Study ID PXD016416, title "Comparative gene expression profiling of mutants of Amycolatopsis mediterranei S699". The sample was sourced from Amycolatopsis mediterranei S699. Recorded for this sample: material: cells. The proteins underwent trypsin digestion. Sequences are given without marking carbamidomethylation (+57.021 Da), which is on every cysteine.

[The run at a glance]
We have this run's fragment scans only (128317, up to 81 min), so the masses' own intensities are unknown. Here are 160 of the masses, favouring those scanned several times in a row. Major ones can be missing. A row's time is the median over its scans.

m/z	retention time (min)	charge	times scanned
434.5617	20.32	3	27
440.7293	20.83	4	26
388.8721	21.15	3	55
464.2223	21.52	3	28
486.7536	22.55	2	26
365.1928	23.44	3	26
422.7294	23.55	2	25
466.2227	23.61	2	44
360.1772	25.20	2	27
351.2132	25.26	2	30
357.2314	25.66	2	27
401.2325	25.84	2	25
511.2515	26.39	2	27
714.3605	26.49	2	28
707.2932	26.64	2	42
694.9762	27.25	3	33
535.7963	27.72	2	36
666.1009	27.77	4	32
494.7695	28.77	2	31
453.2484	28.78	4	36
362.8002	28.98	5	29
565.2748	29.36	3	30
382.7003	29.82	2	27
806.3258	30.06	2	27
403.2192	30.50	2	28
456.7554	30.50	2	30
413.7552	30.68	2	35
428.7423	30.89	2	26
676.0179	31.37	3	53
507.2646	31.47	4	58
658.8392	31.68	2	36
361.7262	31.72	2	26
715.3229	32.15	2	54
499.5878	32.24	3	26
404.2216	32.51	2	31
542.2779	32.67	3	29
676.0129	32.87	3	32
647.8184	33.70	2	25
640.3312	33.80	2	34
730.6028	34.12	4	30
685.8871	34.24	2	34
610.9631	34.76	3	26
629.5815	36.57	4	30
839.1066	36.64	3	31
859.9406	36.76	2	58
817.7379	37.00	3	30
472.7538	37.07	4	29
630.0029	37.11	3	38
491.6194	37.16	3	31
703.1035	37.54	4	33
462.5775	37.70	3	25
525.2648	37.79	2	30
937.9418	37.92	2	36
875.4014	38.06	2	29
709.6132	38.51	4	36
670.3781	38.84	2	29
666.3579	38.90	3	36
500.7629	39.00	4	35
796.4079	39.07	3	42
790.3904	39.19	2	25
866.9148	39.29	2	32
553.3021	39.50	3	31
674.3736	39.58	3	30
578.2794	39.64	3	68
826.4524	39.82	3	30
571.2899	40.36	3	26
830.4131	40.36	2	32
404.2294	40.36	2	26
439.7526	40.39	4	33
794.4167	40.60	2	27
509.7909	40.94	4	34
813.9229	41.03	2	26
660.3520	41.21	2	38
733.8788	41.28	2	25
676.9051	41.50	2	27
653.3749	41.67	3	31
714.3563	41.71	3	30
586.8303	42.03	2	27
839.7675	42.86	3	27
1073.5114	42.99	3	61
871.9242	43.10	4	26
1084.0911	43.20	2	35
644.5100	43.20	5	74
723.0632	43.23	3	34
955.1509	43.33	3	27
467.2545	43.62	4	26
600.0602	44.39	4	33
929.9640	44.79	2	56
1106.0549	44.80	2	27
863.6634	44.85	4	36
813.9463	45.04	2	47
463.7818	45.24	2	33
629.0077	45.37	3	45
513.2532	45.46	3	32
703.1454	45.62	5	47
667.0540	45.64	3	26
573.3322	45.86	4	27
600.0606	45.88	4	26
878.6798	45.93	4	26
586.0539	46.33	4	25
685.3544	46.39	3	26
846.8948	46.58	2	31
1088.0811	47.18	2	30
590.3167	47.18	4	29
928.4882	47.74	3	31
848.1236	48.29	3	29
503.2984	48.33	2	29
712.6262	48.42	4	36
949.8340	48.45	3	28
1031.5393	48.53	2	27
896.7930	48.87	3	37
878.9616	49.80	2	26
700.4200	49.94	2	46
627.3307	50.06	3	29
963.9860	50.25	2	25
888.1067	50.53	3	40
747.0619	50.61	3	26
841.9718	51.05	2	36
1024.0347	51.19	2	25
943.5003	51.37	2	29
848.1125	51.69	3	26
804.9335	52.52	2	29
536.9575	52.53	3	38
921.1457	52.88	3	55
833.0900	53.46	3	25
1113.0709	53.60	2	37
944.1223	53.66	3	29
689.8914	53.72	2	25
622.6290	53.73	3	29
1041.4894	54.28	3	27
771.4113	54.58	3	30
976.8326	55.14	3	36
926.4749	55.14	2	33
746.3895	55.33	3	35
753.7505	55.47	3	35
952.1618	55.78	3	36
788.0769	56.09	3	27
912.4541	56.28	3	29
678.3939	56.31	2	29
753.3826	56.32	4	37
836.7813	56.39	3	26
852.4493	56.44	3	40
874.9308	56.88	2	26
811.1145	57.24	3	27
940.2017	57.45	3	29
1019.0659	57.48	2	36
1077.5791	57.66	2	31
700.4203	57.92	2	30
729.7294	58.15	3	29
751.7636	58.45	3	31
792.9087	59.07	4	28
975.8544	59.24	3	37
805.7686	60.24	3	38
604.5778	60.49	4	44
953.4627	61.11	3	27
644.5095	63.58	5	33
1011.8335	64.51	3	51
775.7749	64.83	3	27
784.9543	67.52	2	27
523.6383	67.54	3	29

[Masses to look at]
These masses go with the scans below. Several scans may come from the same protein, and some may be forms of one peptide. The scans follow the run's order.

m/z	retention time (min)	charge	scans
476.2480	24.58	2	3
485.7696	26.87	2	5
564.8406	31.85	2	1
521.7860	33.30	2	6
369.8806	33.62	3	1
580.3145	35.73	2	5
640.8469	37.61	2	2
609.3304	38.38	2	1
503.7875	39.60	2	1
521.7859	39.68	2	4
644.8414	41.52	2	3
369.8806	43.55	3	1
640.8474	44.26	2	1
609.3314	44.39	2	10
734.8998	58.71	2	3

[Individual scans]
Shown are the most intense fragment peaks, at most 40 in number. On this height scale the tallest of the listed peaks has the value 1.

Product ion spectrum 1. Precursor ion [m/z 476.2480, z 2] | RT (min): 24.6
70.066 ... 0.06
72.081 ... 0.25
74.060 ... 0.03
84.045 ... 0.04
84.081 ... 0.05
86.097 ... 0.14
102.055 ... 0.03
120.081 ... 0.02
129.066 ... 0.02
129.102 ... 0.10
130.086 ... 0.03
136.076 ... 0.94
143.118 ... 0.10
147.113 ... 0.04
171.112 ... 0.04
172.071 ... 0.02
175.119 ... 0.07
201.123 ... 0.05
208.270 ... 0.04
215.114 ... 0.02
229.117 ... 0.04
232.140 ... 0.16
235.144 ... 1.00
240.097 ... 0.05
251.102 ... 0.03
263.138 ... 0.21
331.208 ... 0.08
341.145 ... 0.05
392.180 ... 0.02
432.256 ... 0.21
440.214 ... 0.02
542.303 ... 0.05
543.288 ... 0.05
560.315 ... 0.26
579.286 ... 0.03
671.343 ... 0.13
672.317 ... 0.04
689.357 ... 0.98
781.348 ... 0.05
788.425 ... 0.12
Identified fragments: 175.119 (y1 +R), 232.140 (y2 +G), 331.208 (y3 +V), 432.256 (y4 +T), 560.315 (y5 +Q), 689.357 (y6 +E), 788.425 (y7 +V), 263.138 (b2 +YV), 392.180 (b3 +E), 215.114 (y2-NH3), 542.303 (y5-H2O), 543.288 (y5-NH3), 671.343 (y6-H2O), 235.144 (a2), 201.123 (int. TV), 229.117 (int. VE), 72.081 (immonium V), 74.060 (immonium T), 84.045 (immonium E-H2O), 102.055 (immonium E), 136.076 (immonium Y)
Proposed sequence: YVEQTVGR (very high)

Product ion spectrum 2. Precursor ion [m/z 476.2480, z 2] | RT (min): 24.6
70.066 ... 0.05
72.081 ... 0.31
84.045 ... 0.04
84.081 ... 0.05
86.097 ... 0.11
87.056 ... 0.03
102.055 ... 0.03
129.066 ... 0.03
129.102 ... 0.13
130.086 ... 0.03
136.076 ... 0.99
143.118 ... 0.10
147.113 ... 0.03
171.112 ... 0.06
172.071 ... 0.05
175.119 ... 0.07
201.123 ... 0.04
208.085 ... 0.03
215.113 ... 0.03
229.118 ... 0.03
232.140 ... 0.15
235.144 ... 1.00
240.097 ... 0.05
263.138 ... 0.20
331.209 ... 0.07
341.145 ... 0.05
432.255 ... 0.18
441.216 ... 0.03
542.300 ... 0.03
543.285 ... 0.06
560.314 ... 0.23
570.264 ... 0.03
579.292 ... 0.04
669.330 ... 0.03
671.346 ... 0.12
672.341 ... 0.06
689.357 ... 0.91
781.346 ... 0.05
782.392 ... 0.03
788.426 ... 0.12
The same precursor as scan 1 and at about the same time. Recurring here: scan 1's b2, y1, y2, y3, y4, y5, y6 and y7.
Identified fragments: 175.119 (y1 +R), 232.140 (y2 +G), 331.209 (y3 +V), 432.255 (y4 +T), 560.314 (y5 +Q), 689.357 (y6 +E), 788.426 (y7 +V), 263.138 (b2 +YV), 215.113 (y2-NH3), 542.300 (y5-H2O), 543.285 (y5-NH3), 671.346 (y6-H2O), 235.144 (a2), 201.123 (int. TV), 229.118 (int. VE), 72.081 (immonium V), 84.045 (immonium E-H2O), 102.055 (immonium E), 136.076 (immonium Y)
Proposed sequence: YVEQTVGR (very high)

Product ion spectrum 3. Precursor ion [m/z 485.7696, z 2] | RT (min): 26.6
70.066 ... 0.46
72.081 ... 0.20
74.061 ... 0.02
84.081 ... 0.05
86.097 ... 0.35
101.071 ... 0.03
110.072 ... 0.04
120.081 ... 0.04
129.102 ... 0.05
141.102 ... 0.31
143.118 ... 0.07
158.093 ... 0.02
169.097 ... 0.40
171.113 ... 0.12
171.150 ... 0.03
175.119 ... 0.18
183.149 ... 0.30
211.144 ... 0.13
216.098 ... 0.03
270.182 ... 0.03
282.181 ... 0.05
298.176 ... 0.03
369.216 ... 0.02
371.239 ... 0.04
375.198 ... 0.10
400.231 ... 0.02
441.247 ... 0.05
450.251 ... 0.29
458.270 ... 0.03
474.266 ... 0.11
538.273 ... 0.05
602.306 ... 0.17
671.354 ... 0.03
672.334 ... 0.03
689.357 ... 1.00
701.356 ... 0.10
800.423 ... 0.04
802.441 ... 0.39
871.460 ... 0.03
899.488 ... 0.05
Identified fragments: 175.119 (y1 +R), 375.198 (y3 +AE), 474.266 (y4 +V), 689.357 (y6 +SQ), 802.441 (y7 +I), 899.488 (y8 +P), 450.251 (y8^2), 169.097 (b2 +AP), 282.181 (b3 +I), 369.216 (b4 +S), 158.093 (y1-NH3), 672.334 (y6-NH3), 441.247 (y8-H2O^2), 141.102 (a2), 183.149 (int. PI-CO), 211.144 (int. PI), 216.098 (int. SQ), 298.176 (int. PIS), 70.066 (immonium P), 72.081 (immonium V), 86.097 (immonium L/I), 101.071 (immonium Q)
Proposed sequence: APISQVAER (very high)
Likely co-fragmented peptide: VAVVDSGAPR, charge 2, m/z 485.77; its peaks: 171.113 (b2), 270.182 (b3), 400.231 (y4), 701.356 (y7), 800.423 (y8), 871.460 (y9)

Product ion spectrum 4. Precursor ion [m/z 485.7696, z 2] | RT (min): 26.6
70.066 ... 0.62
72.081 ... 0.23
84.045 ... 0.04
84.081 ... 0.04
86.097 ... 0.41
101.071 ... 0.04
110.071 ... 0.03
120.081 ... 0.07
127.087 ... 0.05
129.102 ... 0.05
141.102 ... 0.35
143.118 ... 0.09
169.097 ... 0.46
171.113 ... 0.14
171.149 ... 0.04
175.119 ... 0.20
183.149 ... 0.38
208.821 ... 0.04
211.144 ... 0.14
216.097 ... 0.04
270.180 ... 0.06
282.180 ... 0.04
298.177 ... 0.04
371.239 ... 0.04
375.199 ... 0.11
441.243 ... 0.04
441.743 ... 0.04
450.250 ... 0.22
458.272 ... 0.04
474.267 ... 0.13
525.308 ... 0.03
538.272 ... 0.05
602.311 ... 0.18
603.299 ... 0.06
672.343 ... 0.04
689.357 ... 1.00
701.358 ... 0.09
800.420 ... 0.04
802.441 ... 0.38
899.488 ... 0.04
Same precursor as scan 3 and at about the same time. Recurring here: that scan's b3, y1, y3, y4, y6, y7, y8 and y8^2.
Identified fragments: 175.119 (y1 +R), 375.199 (y3 +AE), 474.267 (y4 +V), 689.357 (y6 +SQ), 802.441 (y7 +I), 899.488 (y8 +P), 450.250 (y8^2), 169.097 (b2 +AP), 282.180 (b3 +I), 441.243 (y8-H2O^2), 141.102 (a2), 143.118 (int. VA-CO), 171.113 (int. VA), 183.149 (int. PI-CO), 211.144 (int. PI), 216.097 (int. SQ), 298.177 (int. PIS), 70.066 (immonium P), 72.081 (immonium V), 84.045 (immonium E-H2O), 86.097 (immonium L/I), 101.071 (immonium Q), 441.743 (y8-H2O^2 M+1)
Proposed sequence: APISQVAER (very high)

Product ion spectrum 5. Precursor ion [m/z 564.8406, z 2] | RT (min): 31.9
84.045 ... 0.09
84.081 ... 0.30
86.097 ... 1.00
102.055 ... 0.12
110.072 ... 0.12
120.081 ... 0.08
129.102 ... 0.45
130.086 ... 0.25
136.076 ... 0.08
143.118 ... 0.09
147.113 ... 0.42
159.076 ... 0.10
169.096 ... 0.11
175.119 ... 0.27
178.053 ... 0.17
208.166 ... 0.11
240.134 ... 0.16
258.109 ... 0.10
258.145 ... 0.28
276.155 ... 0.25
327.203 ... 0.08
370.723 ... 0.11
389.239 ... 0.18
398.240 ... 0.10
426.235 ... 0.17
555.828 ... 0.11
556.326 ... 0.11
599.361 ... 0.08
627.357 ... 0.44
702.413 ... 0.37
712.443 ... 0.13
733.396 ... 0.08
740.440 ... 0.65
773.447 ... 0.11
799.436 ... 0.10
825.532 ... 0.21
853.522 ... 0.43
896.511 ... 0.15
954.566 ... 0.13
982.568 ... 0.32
Identified fragments: 147.113 (y1 +K), 276.155 (y2 +E), 389.239 (y3 +L), 627.357 (b7), 740.440 (b8 +L), 370.723 (b8^2), 853.522 (b9 +L), 982.568 (b10 +E), 129.102 (y1-H2O), 130.086 (y1-NH3), 258.145 (y2-H2O), 954.566 (y10-H2O), 599.361 (a7), 712.443 (a8), 825.532 (a9), 556.326 (precursor-NH3^2), 159.076 (int. GT), 84.045 (immonium E-H2O), 84.081 (immonium K-NH3), 86.097 (immonium L/I), 102.055 (immonium E)
Proposed sequence: RGVGGTVLLEK (high)

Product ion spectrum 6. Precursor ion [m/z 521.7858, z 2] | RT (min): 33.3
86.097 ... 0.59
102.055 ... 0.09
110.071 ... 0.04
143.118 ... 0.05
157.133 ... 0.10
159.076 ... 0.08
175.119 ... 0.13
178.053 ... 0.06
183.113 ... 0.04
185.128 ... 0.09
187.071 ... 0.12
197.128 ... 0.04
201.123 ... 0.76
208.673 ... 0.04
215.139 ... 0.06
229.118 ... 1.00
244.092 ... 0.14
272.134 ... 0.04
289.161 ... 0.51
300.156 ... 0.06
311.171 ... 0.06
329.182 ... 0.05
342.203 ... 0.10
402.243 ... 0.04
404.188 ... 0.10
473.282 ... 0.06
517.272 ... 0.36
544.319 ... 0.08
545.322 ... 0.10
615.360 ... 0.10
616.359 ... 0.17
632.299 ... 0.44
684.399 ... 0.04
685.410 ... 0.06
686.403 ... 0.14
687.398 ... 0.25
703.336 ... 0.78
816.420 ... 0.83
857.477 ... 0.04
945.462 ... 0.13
Identified fragments: 175.119 (y1 +R), 402.243 (y4 +GAV), 473.282 (y5 +A), 544.319 (y6 +A), 615.360 (y7 +A), 187.071 (b2 +AD), 244.092 (b3 +G), 159.076 (a2), 86.097 (immonium L/I)
Proposed sequence: ADGLAAAAGAVR (very high)
Likely co-fragmented peptide: VEIADIDNR, charge 2, m/z 522.77; its peaks: 229.118 (b2), 289.161 (y2), 342.203 (b3), 404.188 (y3), 517.272 (y4), 632.299 (y5), 703.336 (y6), 816.420 (y7), 945.462 (y8)

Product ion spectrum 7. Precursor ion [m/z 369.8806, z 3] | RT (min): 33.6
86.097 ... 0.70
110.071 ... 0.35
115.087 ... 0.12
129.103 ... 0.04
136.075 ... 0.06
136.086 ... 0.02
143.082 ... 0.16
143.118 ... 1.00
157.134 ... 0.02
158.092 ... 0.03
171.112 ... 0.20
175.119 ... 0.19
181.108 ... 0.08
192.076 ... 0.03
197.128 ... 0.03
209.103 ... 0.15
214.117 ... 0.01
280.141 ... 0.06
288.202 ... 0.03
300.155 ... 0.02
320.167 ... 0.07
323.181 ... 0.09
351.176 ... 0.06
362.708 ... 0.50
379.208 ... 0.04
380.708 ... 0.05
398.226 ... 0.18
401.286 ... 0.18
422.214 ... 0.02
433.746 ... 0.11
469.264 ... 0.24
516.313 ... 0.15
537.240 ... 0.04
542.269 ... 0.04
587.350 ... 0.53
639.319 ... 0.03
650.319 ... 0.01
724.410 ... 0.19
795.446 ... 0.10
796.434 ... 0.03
Identified fragments: 175.119 (y1 +R), 288.202 (y2 +L), 401.286 (y3 +I), 516.313 (y4 +D), 587.350 (y5 +A), 724.410 (y6 +H), 362.708 (y6^2), 795.446 (y7 +A), 398.226 (y7^2), 433.746 (y8^2 +A), 469.264 (y9^2 +A), 171.112 (b2 +GL), 158.092 (y1-NH3), 143.118 (a2), 115.087 (int. AA-CO), 143.082 (int. AA), 181.108 (int. AH-CO), 209.103 (int. AH), 214.117 (int. AAA), 280.141 (int. AAH), 300.155 (int. ADI), 351.176 (int. AAAH), 86.097 (immonium L/I), 110.071 (immonium H)
Proposed sequence: GLAAAHADILR (very high)

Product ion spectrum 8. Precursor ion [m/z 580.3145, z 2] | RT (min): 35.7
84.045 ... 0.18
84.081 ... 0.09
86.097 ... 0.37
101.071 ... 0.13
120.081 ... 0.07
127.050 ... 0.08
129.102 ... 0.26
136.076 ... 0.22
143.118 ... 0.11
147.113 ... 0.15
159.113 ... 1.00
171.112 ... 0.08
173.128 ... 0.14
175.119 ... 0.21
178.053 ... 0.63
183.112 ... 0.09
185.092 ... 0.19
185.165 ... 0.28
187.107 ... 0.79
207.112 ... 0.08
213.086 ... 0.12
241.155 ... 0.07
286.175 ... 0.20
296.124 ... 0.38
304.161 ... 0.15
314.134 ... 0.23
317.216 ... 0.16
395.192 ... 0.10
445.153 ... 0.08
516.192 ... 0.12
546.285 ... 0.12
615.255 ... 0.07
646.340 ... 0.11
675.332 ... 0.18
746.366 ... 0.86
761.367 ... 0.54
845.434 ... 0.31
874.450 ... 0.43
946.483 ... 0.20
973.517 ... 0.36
Identified fragments: 147.113 (y1 +K), 317.216 (y3 +AV), 646.340 (y6 +DDV), 761.367 (y7 +D), 874.450 (y8 +I), 973.517 (y9 +V), 187.107 (b2 +SV), 286.175 (b3 +V), 129.102 (y1-H2O), 159.113 (a2), 143.118 (int. VA-CO), 171.112 (int. VA), 445.153 (int. DDDV), 84.081 (immonium K-NH3), 86.097 (immonium L/I)
Proposed sequence: SVVIDDDVAVK (very high)
Likely co-fragmented peptide: DPTVAELEER, charge 2, m/z 579.79; its peaks: 175.119 (y1), 213.086 (b2), 304.161 (y2), 314.134 (b3), 546.285 (y4), 675.332 (y5), 746.366 (y6), 845.434 (y7), 946.483 (y8)

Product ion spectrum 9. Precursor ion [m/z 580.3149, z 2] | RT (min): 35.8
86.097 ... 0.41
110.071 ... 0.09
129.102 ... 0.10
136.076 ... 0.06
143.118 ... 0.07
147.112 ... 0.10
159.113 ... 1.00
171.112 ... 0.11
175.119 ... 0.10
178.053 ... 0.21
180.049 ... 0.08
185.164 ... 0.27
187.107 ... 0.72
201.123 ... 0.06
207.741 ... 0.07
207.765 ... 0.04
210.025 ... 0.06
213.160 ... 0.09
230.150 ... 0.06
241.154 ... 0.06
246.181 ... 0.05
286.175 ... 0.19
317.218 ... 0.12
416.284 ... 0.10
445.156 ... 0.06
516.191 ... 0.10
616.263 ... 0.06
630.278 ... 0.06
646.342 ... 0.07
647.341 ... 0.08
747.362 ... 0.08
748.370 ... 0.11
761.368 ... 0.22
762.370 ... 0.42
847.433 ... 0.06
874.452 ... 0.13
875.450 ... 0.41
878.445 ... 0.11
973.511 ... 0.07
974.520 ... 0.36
Same precursor as scan 8 and at about the same time. The peaks in common include scan 8's b2, b3, y1, y3, y6, y7, y8 and y9.
Identified fragments: 147.112 (y1 +K), 246.181 (y2 +V), 317.218 (y3 +A), 416.284 (y4 +V), 646.342 (y6 +DD), 761.368 (y7 +D), 874.452 (y8 +I), 973.511 (y9 +V), 187.107 (b2 +SV), 286.175 (b3 +V), 129.102 (y1-H2O), 159.113 (a2), 143.118 (int. VA-CO), 171.112 (int. VA), 185.164 (int. VI-CO), 213.160 (int. VI), 445.156 (int. DDDV), 86.097 (immonium L/I)
Proposed sequence: SVVIDDDVAVK (very high)

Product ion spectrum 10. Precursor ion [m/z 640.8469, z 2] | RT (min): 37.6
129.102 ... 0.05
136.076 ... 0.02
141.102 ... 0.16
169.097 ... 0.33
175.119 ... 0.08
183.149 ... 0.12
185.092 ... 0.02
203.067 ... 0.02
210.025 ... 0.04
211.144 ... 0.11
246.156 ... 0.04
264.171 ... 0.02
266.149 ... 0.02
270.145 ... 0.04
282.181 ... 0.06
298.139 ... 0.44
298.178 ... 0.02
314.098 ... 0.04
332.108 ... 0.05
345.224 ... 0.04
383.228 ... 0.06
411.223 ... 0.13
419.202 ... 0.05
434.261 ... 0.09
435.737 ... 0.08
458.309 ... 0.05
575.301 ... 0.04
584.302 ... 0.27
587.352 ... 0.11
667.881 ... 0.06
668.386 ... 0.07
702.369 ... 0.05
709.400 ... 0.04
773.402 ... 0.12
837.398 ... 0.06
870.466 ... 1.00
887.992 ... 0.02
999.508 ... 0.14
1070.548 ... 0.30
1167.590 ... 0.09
Identified fragments: 175.119 (y1 +R), 246.156 (y2 +A), 345.224 (y3 +V), 458.309 (y4 +L), 587.352 (y5 +E), 870.466 (y8 +PAD), 435.737 (y8^2), 999.508 (y9 +E), 1070.548 (y10 +A), 1167.590 (y11 +P), 584.302 (y11^2), 211.144 (b2 +IP), 282.181 (b3 +A), 411.223 (b4 +E), 575.301 (y11-H2O^2), 264.171 (b3-H2O), 183.149 (a2), 383.228 (a4), 141.102 (int. PA-CO), 169.097 (int. PA), 298.139 (int. PAE)
Proposed sequence: IPAEPADELVAR (very high)

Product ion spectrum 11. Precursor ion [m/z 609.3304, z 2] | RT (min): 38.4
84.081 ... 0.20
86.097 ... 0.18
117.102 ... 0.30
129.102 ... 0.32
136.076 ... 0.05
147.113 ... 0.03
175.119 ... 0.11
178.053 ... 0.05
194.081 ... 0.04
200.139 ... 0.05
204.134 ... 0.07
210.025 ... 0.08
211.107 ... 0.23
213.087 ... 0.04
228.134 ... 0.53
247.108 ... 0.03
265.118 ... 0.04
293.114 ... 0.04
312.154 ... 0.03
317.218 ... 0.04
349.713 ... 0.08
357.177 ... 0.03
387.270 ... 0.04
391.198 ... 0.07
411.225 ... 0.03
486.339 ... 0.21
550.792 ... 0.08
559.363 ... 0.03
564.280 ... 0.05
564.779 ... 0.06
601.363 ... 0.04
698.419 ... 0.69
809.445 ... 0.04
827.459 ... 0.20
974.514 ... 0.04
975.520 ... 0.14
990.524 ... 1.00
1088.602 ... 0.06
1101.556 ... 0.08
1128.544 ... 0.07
Identified fragments: 175.119 (y1 +R), 387.270 (y3 +VI), 486.339 (y4 +V), 601.363 (y5 +D), 698.419 (y6 +P), 349.713 (y6^2), 827.459 (y7 +E), 990.524 (y8 +Y), 228.134 (b2 +VQ), 391.198 (b3 +Y), 809.445 (y7-H2O), 1101.556 (y9-NH3), 550.792 (y9-H2O^2), 211.107 (b2-NH3), 200.139 (a2), 213.087 (int. PD), 265.118 (int. YE-CO), 293.114 (int. YE), 312.154 (int. PDV), 411.225 (int. PDVV), 86.097 (immonium L/I), 136.076 (immonium Y)
Proposed sequence: VQYEPDVVIR (very high)

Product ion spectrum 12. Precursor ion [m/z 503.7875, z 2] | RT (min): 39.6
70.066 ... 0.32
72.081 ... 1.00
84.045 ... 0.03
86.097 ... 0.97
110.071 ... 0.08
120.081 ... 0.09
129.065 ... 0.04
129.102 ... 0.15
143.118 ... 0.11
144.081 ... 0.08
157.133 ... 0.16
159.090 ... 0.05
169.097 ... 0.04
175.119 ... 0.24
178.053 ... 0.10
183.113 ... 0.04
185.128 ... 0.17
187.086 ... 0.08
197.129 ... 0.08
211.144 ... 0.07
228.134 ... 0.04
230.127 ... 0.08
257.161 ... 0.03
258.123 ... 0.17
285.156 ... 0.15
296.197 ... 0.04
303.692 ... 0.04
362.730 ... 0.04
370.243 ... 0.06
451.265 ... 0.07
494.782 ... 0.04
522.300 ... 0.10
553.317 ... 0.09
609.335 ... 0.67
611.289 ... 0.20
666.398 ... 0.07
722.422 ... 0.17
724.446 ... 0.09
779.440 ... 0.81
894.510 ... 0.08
Identified fragments: 175.119 (y1 +R), 451.265 (y3 +LY), 522.300 (y4 +A), 609.335 (y5 +S), 722.422 (y6 +I), 779.440 (y7 +G), 129.065 (b2 +AG), 228.134 (b3 +V), 285.156 (b4 +G), 257.161 (a4), 494.782 (precursor-H2O^2), 157.133 (int. AL-CO), 185.128 (int. AL), 72.081 (immonium V), 86.097 (immonium L/I)
Proposed sequence: AGVGISALYR (very high)

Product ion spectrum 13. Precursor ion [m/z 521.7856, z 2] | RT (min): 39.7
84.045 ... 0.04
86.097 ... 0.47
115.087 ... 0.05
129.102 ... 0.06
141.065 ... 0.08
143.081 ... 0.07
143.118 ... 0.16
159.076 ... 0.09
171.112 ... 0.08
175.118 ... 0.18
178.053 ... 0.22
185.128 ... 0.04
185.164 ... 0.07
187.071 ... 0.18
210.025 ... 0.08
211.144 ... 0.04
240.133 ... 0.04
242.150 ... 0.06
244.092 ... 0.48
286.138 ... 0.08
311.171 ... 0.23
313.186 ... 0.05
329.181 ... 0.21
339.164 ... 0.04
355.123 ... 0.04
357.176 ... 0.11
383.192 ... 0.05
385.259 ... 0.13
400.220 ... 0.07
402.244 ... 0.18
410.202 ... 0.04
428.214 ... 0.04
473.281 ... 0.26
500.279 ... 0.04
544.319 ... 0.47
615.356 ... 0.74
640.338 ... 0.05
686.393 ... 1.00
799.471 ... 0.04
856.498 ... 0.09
The same precursor as scan 6, but 6 min later. Recurring here: that scan's b2, b3, y1, y4, y5, y6 and y7.
Identified fragments: 175.118 (y1 +R), 402.244 (y4 +GAV), 473.281 (y5 +A), 544.319 (y6 +A), 615.356 (y7 +A), 686.393 (y8 +A), 799.471 (y9 +L), 856.498 (y10 +G), 187.071 (b2 +AD), 244.092 (b3 +G), 357.176 (b4 +L), 428.214 (b5 +A), 339.164 (b4-H2O), 410.202 (b5-H2O), 159.076 (a2), 329.181 (a4), 400.220 (a5), 115.087 (int. AA-CO), 143.081 (int. AA), 143.118 (int. GL-CO), 171.112 (int. GL), 185.128 (int. LA), 242.150 (int. GLA), 286.138 (int. DGL), 313.186 (int. GLAA), 86.097 (immonium L/I)
Proposed sequence: ADGLAAAAGAVR (very high)

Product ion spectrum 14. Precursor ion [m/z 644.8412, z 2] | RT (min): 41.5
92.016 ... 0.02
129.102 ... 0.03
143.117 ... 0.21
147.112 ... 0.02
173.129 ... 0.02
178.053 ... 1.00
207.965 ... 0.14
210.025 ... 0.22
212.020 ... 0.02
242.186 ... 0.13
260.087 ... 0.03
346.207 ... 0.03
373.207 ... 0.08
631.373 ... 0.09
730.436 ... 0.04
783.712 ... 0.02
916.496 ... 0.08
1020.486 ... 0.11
Identified fragments: 147.112 (y1 +K), 346.207 (y3 +AQ), 631.373 (y6 +TAL), 730.436 (y7 +V), 916.496 (y9 +DA), 260.087 (b3 +GDS), 129.102 (y1-H2O)
Proposed sequence: GDSLDAVTALAQK (high)

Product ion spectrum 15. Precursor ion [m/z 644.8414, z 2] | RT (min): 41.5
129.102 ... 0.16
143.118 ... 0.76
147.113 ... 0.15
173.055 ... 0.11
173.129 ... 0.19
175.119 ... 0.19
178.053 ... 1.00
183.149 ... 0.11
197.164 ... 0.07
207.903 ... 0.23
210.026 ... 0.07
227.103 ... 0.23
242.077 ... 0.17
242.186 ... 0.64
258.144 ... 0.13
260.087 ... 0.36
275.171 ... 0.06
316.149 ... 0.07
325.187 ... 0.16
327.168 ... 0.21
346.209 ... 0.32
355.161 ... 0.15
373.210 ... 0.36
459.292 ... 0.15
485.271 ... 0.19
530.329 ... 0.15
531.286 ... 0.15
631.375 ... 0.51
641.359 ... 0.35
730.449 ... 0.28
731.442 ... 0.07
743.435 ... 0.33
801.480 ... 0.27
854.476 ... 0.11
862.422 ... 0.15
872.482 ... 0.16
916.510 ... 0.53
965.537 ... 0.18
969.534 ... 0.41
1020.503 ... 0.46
The same precursor as scan 14 and at about the same time. Recurring here: scan 14's b3, y1, y3, y6, y7 and y9.
Identified fragments: 147.113 (y1 +K), 275.171 (y2 +Q), 346.209 (y3 +A), 459.292 (y4 +L), 530.329 (y5 +A), 631.375 (y6 +T), 730.449 (y7 +V), 801.480 (y8 +A), 916.510 (y9 +D), 173.055 (b2 +GD), 260.087 (b3 +S), 129.102 (y1-H2O), 258.144 (y2-NH3), 242.077 (b3-H2O), 355.161 (b4-H2O), 316.149 (int. DSL)
Proposed sequence: GDSLDAVTALAQK (very high)
Likely co-fragmented peptide: KVVGAGEPLNPEVIEQVR, charge 3, m/z 645.36; its peaks: 175.119 (y1), 531.286 (y4), 641.359 (b7), 872.482 (y7), 965.537 (b10), 969.534 (y8)

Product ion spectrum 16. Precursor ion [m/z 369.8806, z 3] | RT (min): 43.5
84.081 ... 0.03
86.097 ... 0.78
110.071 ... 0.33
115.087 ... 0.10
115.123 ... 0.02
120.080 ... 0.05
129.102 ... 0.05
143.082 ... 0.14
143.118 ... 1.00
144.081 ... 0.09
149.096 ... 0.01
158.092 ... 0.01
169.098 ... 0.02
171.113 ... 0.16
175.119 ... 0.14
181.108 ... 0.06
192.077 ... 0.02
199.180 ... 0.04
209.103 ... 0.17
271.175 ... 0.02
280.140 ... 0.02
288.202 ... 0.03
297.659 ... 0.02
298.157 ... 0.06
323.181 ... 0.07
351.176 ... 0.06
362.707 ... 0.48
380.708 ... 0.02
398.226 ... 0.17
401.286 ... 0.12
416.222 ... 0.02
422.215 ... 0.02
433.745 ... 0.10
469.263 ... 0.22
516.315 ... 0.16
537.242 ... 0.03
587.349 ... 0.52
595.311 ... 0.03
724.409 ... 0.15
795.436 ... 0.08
The same precursor as scan 7, but 10 min later. The peaks in common include scan 7's y3, y4, y5, y6, y6^2, y7^2, y8^2 and y9^2.
Identified fragments: 175.119 (y1 +R), 288.202 (y2 +L), 401.286 (y3 +I), 516.315 (y4 +D), 587.349 (y5 +A), 724.409 (y6 +H), 362.707 (y6^2), 398.226 (y7^2 +A), 433.745 (y8^2 +A), 469.263 (y9^2 +A), 171.113 (b2 +GL), 158.092 (y1-NH3), 271.175 (y2-NH3), 143.118 (a2), 115.087 (int. AA-CO), 143.082 (int. AA), 181.108 (int. AH-CO), 209.103 (int. AH), 280.140 (int. AAH), 351.176 (int. AAAH), 86.097 (immonium L/I), 110.071 (immonium H)
Proposed sequence: GLAAAHADILR (very high)

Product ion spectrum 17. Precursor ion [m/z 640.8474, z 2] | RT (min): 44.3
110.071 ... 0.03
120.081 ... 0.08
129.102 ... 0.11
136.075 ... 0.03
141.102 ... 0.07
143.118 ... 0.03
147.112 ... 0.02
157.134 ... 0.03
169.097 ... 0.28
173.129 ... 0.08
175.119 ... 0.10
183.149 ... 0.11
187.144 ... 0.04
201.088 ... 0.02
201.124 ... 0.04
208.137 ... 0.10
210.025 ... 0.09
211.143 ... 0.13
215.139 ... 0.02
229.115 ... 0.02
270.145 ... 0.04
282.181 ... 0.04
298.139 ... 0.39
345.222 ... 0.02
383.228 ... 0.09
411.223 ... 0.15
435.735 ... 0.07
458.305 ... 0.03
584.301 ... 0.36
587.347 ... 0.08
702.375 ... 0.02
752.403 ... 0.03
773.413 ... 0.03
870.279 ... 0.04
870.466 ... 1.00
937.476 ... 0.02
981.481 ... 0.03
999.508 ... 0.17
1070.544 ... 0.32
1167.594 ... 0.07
The same precursor as scan 10, but 7 min later. Shared peaks include scan 10's y4, y5, y8, y8^2, y9, y10, y11 and y11^2.
Identified fragments: 175.119 (y1 +R), 345.222 (y3 +VA), 458.305 (y4 +L), 587.347 (y5 +E), 702.375 (y6 +D), 773.413 (y7 +A), 870.466 (y8 +P), 435.735 (y8^2), 999.508 (y9 +E), 1070.544 (y10 +A), 1167.594 (y11 +P), 584.301 (y11^2), 211.143 (b2 +IP), 282.181 (b3 +A), 411.223 (b4 +E), 183.149 (a2), 383.228 (a4), 141.102 (int. PA-CO), 169.097 (int. PA), 201.088 (int. AE), 298.139 (int. PAE)
Proposed sequence: IPAEPADELVAR (very high)

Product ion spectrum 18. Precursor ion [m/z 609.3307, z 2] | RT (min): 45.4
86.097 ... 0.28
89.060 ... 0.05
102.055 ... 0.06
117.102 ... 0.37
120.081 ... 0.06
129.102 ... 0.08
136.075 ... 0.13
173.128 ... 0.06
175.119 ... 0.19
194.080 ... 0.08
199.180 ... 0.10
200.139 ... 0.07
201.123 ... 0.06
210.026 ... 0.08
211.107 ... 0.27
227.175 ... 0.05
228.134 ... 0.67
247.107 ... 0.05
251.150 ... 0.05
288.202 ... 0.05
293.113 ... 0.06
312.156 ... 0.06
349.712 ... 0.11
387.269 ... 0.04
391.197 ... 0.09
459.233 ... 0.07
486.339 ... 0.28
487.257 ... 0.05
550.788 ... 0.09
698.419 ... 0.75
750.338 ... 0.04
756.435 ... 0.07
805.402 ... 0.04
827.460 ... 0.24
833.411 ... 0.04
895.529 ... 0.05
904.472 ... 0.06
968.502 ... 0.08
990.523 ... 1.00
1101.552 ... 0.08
The same precursor as scan 11, but 7 min later. The peaks in common include that scan's b3, y1, y3, y4, y6, y6^2, y7 and y8.
Identified fragments: 175.119 (y1 +R), 288.202 (y2 +I), 387.269 (y3 +V), 486.339 (y4 +V), 698.419 (y6 +PD), 349.712 (y6^2), 827.460 (y7 +E), 990.523 (y8 +Y), 228.134 (b2 +VQ), 391.197 (b3 +Y), 487.257 (y8-NH3^2), 1101.552 (y9-NH3), 550.788 (y9-H2O^2), 211.107 (b2-NH3), 200.139 (a2), 293.113 (int. YE), 312.156 (int. PDV), 86.097 (immonium L/I), 102.055 (immonium E), 136.075 (immonium Y)
Proposed sequence: VQYEPDVVIR (very high)

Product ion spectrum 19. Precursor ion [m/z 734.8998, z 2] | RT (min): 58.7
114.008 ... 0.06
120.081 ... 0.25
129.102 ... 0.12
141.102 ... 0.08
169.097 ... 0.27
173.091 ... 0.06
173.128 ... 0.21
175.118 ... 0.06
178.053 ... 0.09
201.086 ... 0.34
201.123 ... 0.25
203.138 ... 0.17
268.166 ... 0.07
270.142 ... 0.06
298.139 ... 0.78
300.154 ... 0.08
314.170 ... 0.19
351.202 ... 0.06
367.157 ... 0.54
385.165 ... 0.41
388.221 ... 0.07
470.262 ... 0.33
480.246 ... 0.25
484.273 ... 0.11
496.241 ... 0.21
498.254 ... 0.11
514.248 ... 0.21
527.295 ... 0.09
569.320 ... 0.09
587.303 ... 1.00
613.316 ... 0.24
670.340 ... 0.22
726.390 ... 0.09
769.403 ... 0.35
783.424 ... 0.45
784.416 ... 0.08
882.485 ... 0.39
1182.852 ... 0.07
Identified fragments: 203.138 (y2 +LA), 587.303 (y6), 201.086 (b2 +EA), 314.170 (b3 +I), 514.248 (b5 +AE), 613.316 (b6 +V), 783.424 (b8 +LG), 882.485 (b9 +V), 496.241 (b5-H2O), 173.091 (a2), 268.166 (int. VPA), 298.139 (int. PAE), 300.154 (int. AEV), 498.254 (int. PAESL)
Proposed sequence: EAIAEVLGVPAESLA (very high)

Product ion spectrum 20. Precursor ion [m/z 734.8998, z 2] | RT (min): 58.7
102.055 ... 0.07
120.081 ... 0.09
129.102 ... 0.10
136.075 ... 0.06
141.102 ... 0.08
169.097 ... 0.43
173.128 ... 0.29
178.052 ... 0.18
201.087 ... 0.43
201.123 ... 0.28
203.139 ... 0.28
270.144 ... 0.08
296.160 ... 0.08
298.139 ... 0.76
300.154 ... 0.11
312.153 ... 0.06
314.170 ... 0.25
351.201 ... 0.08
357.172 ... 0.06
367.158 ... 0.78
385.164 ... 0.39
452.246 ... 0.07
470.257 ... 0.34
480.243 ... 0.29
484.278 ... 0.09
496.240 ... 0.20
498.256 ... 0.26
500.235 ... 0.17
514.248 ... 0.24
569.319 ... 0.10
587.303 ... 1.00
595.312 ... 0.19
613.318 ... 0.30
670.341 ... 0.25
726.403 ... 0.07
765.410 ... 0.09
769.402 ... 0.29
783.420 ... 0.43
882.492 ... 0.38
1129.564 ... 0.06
The same precursor as scan 19 and at about the same time. Shared peaks include scan 19's b2, b3, b5, b6, b8, b9, y2 and y6.
Identified fragments: 203.139 (y2 +LA), 587.303 (y6), 201.087 (b2 +EA), 314.170 (b3 +I), 514.248 (b5 +AE), 613.318 (b6 +V), 726.403 (b7 +L), 783.420 (b8 +G), 882.492 (b9 +V), 296.160 (b3-H2O), 496.240 (b5-H2O), 595.312 (b6-H2O), 765.410 (b8-H2O), 102.055 (a1), 141.102 (int. PA-CO), 169.097 (int. PA), 173.128 (int. SL-CO), 201.123 (int. SL), 298.139 (int. PAE), 300.154 (int. AEV), 498.256 (int. PAESL)
Proposed sequence: EAIAEVLGVPAESLA (very high)

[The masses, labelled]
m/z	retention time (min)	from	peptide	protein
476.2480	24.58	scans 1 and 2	YVEQTVGR	Chromosome partitioning protein ParA (A0A9R0UA36)
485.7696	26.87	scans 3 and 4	APISQVAER	TetR family transcriptional regulator (A0A9R0NSJ4)
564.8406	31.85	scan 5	RGVGGTVLLEK	Dihydroxyacetone kinase, DhaK subunit (A0A9R0P4X7)
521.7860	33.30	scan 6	ADGLAAAAGAVR	L-threonylcarbamoyladenylate synthase (A0A9R0UCW5)
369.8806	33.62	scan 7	GLAAAHADILR	Dihydroxyacetone kinase, DhaK subunit (A0A9R0P4X7)
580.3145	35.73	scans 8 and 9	SVVIDDDVAVK	Dihydroxyacetone kinase, DhaK subunit (A0A9R0P4X7)
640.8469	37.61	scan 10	IPAEPADELVAR	Dihydroxyacetone kinase, DhaK subunit (A0A9R0P4X7)
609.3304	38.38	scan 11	VQYEPDVVIR	Dihydroxyacetone kinase, DhaK subunit (A0A9R0P4X7)
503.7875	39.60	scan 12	AGVGISALYR	TetR family transcriptional regulator (A0A9R0NSJ4)
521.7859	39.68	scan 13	ADGLAAAAGAVR	L-threonylcarbamoyladenylate synthase (A0A9R0UCW5)
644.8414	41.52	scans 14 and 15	GDSLDAVTALAQK	Dihydroxyacetone kinase, DhaK subunit (A0A9R0P4X7)
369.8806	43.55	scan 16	GLAAAHADILR	Dihydroxyacetone kinase, DhaK subunit (A0A9R0P4X7)
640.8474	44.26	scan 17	IPAEPADELVAR	Dihydroxyacetone kinase, DhaK subunit (A0A9R0P4X7)
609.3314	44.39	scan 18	VQYEPDVVIR	Dihydroxyacetone kinase, DhaK subunit (A0A9R0P4X7)
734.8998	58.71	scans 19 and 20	EAIAEVLGVPAESLA	L-threonylcarbamoyladenylate synthase (A0A9R0UCW5)

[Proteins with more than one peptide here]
- Scans 3, 4 and 12: 2 peptides of TetR family transcriptional regulator (RAM_06840, A0A9R0NSJ4). These scans cover residues 39-57 of its 213 residues.
- Scans 5, 7, 8, 9, 10, 11, 14, 15, 16, 17 and 18: 6 peptides of Dihydroxyacetone kinase, DhaK subunit (RAM_39805, A0A9R0P4X7). These scans cover residues 18-38, 130-140, 149-159, 168-180 and 227-238 of its 333 residues.
- Scans 6, 13, 19 and 20: 2 peptides of L-threonylcarbamoyladenylate synthase (RAM_39985, A0A9R0UCW5). These scans cover residues 14-25 and 202-216 of its 216 residues.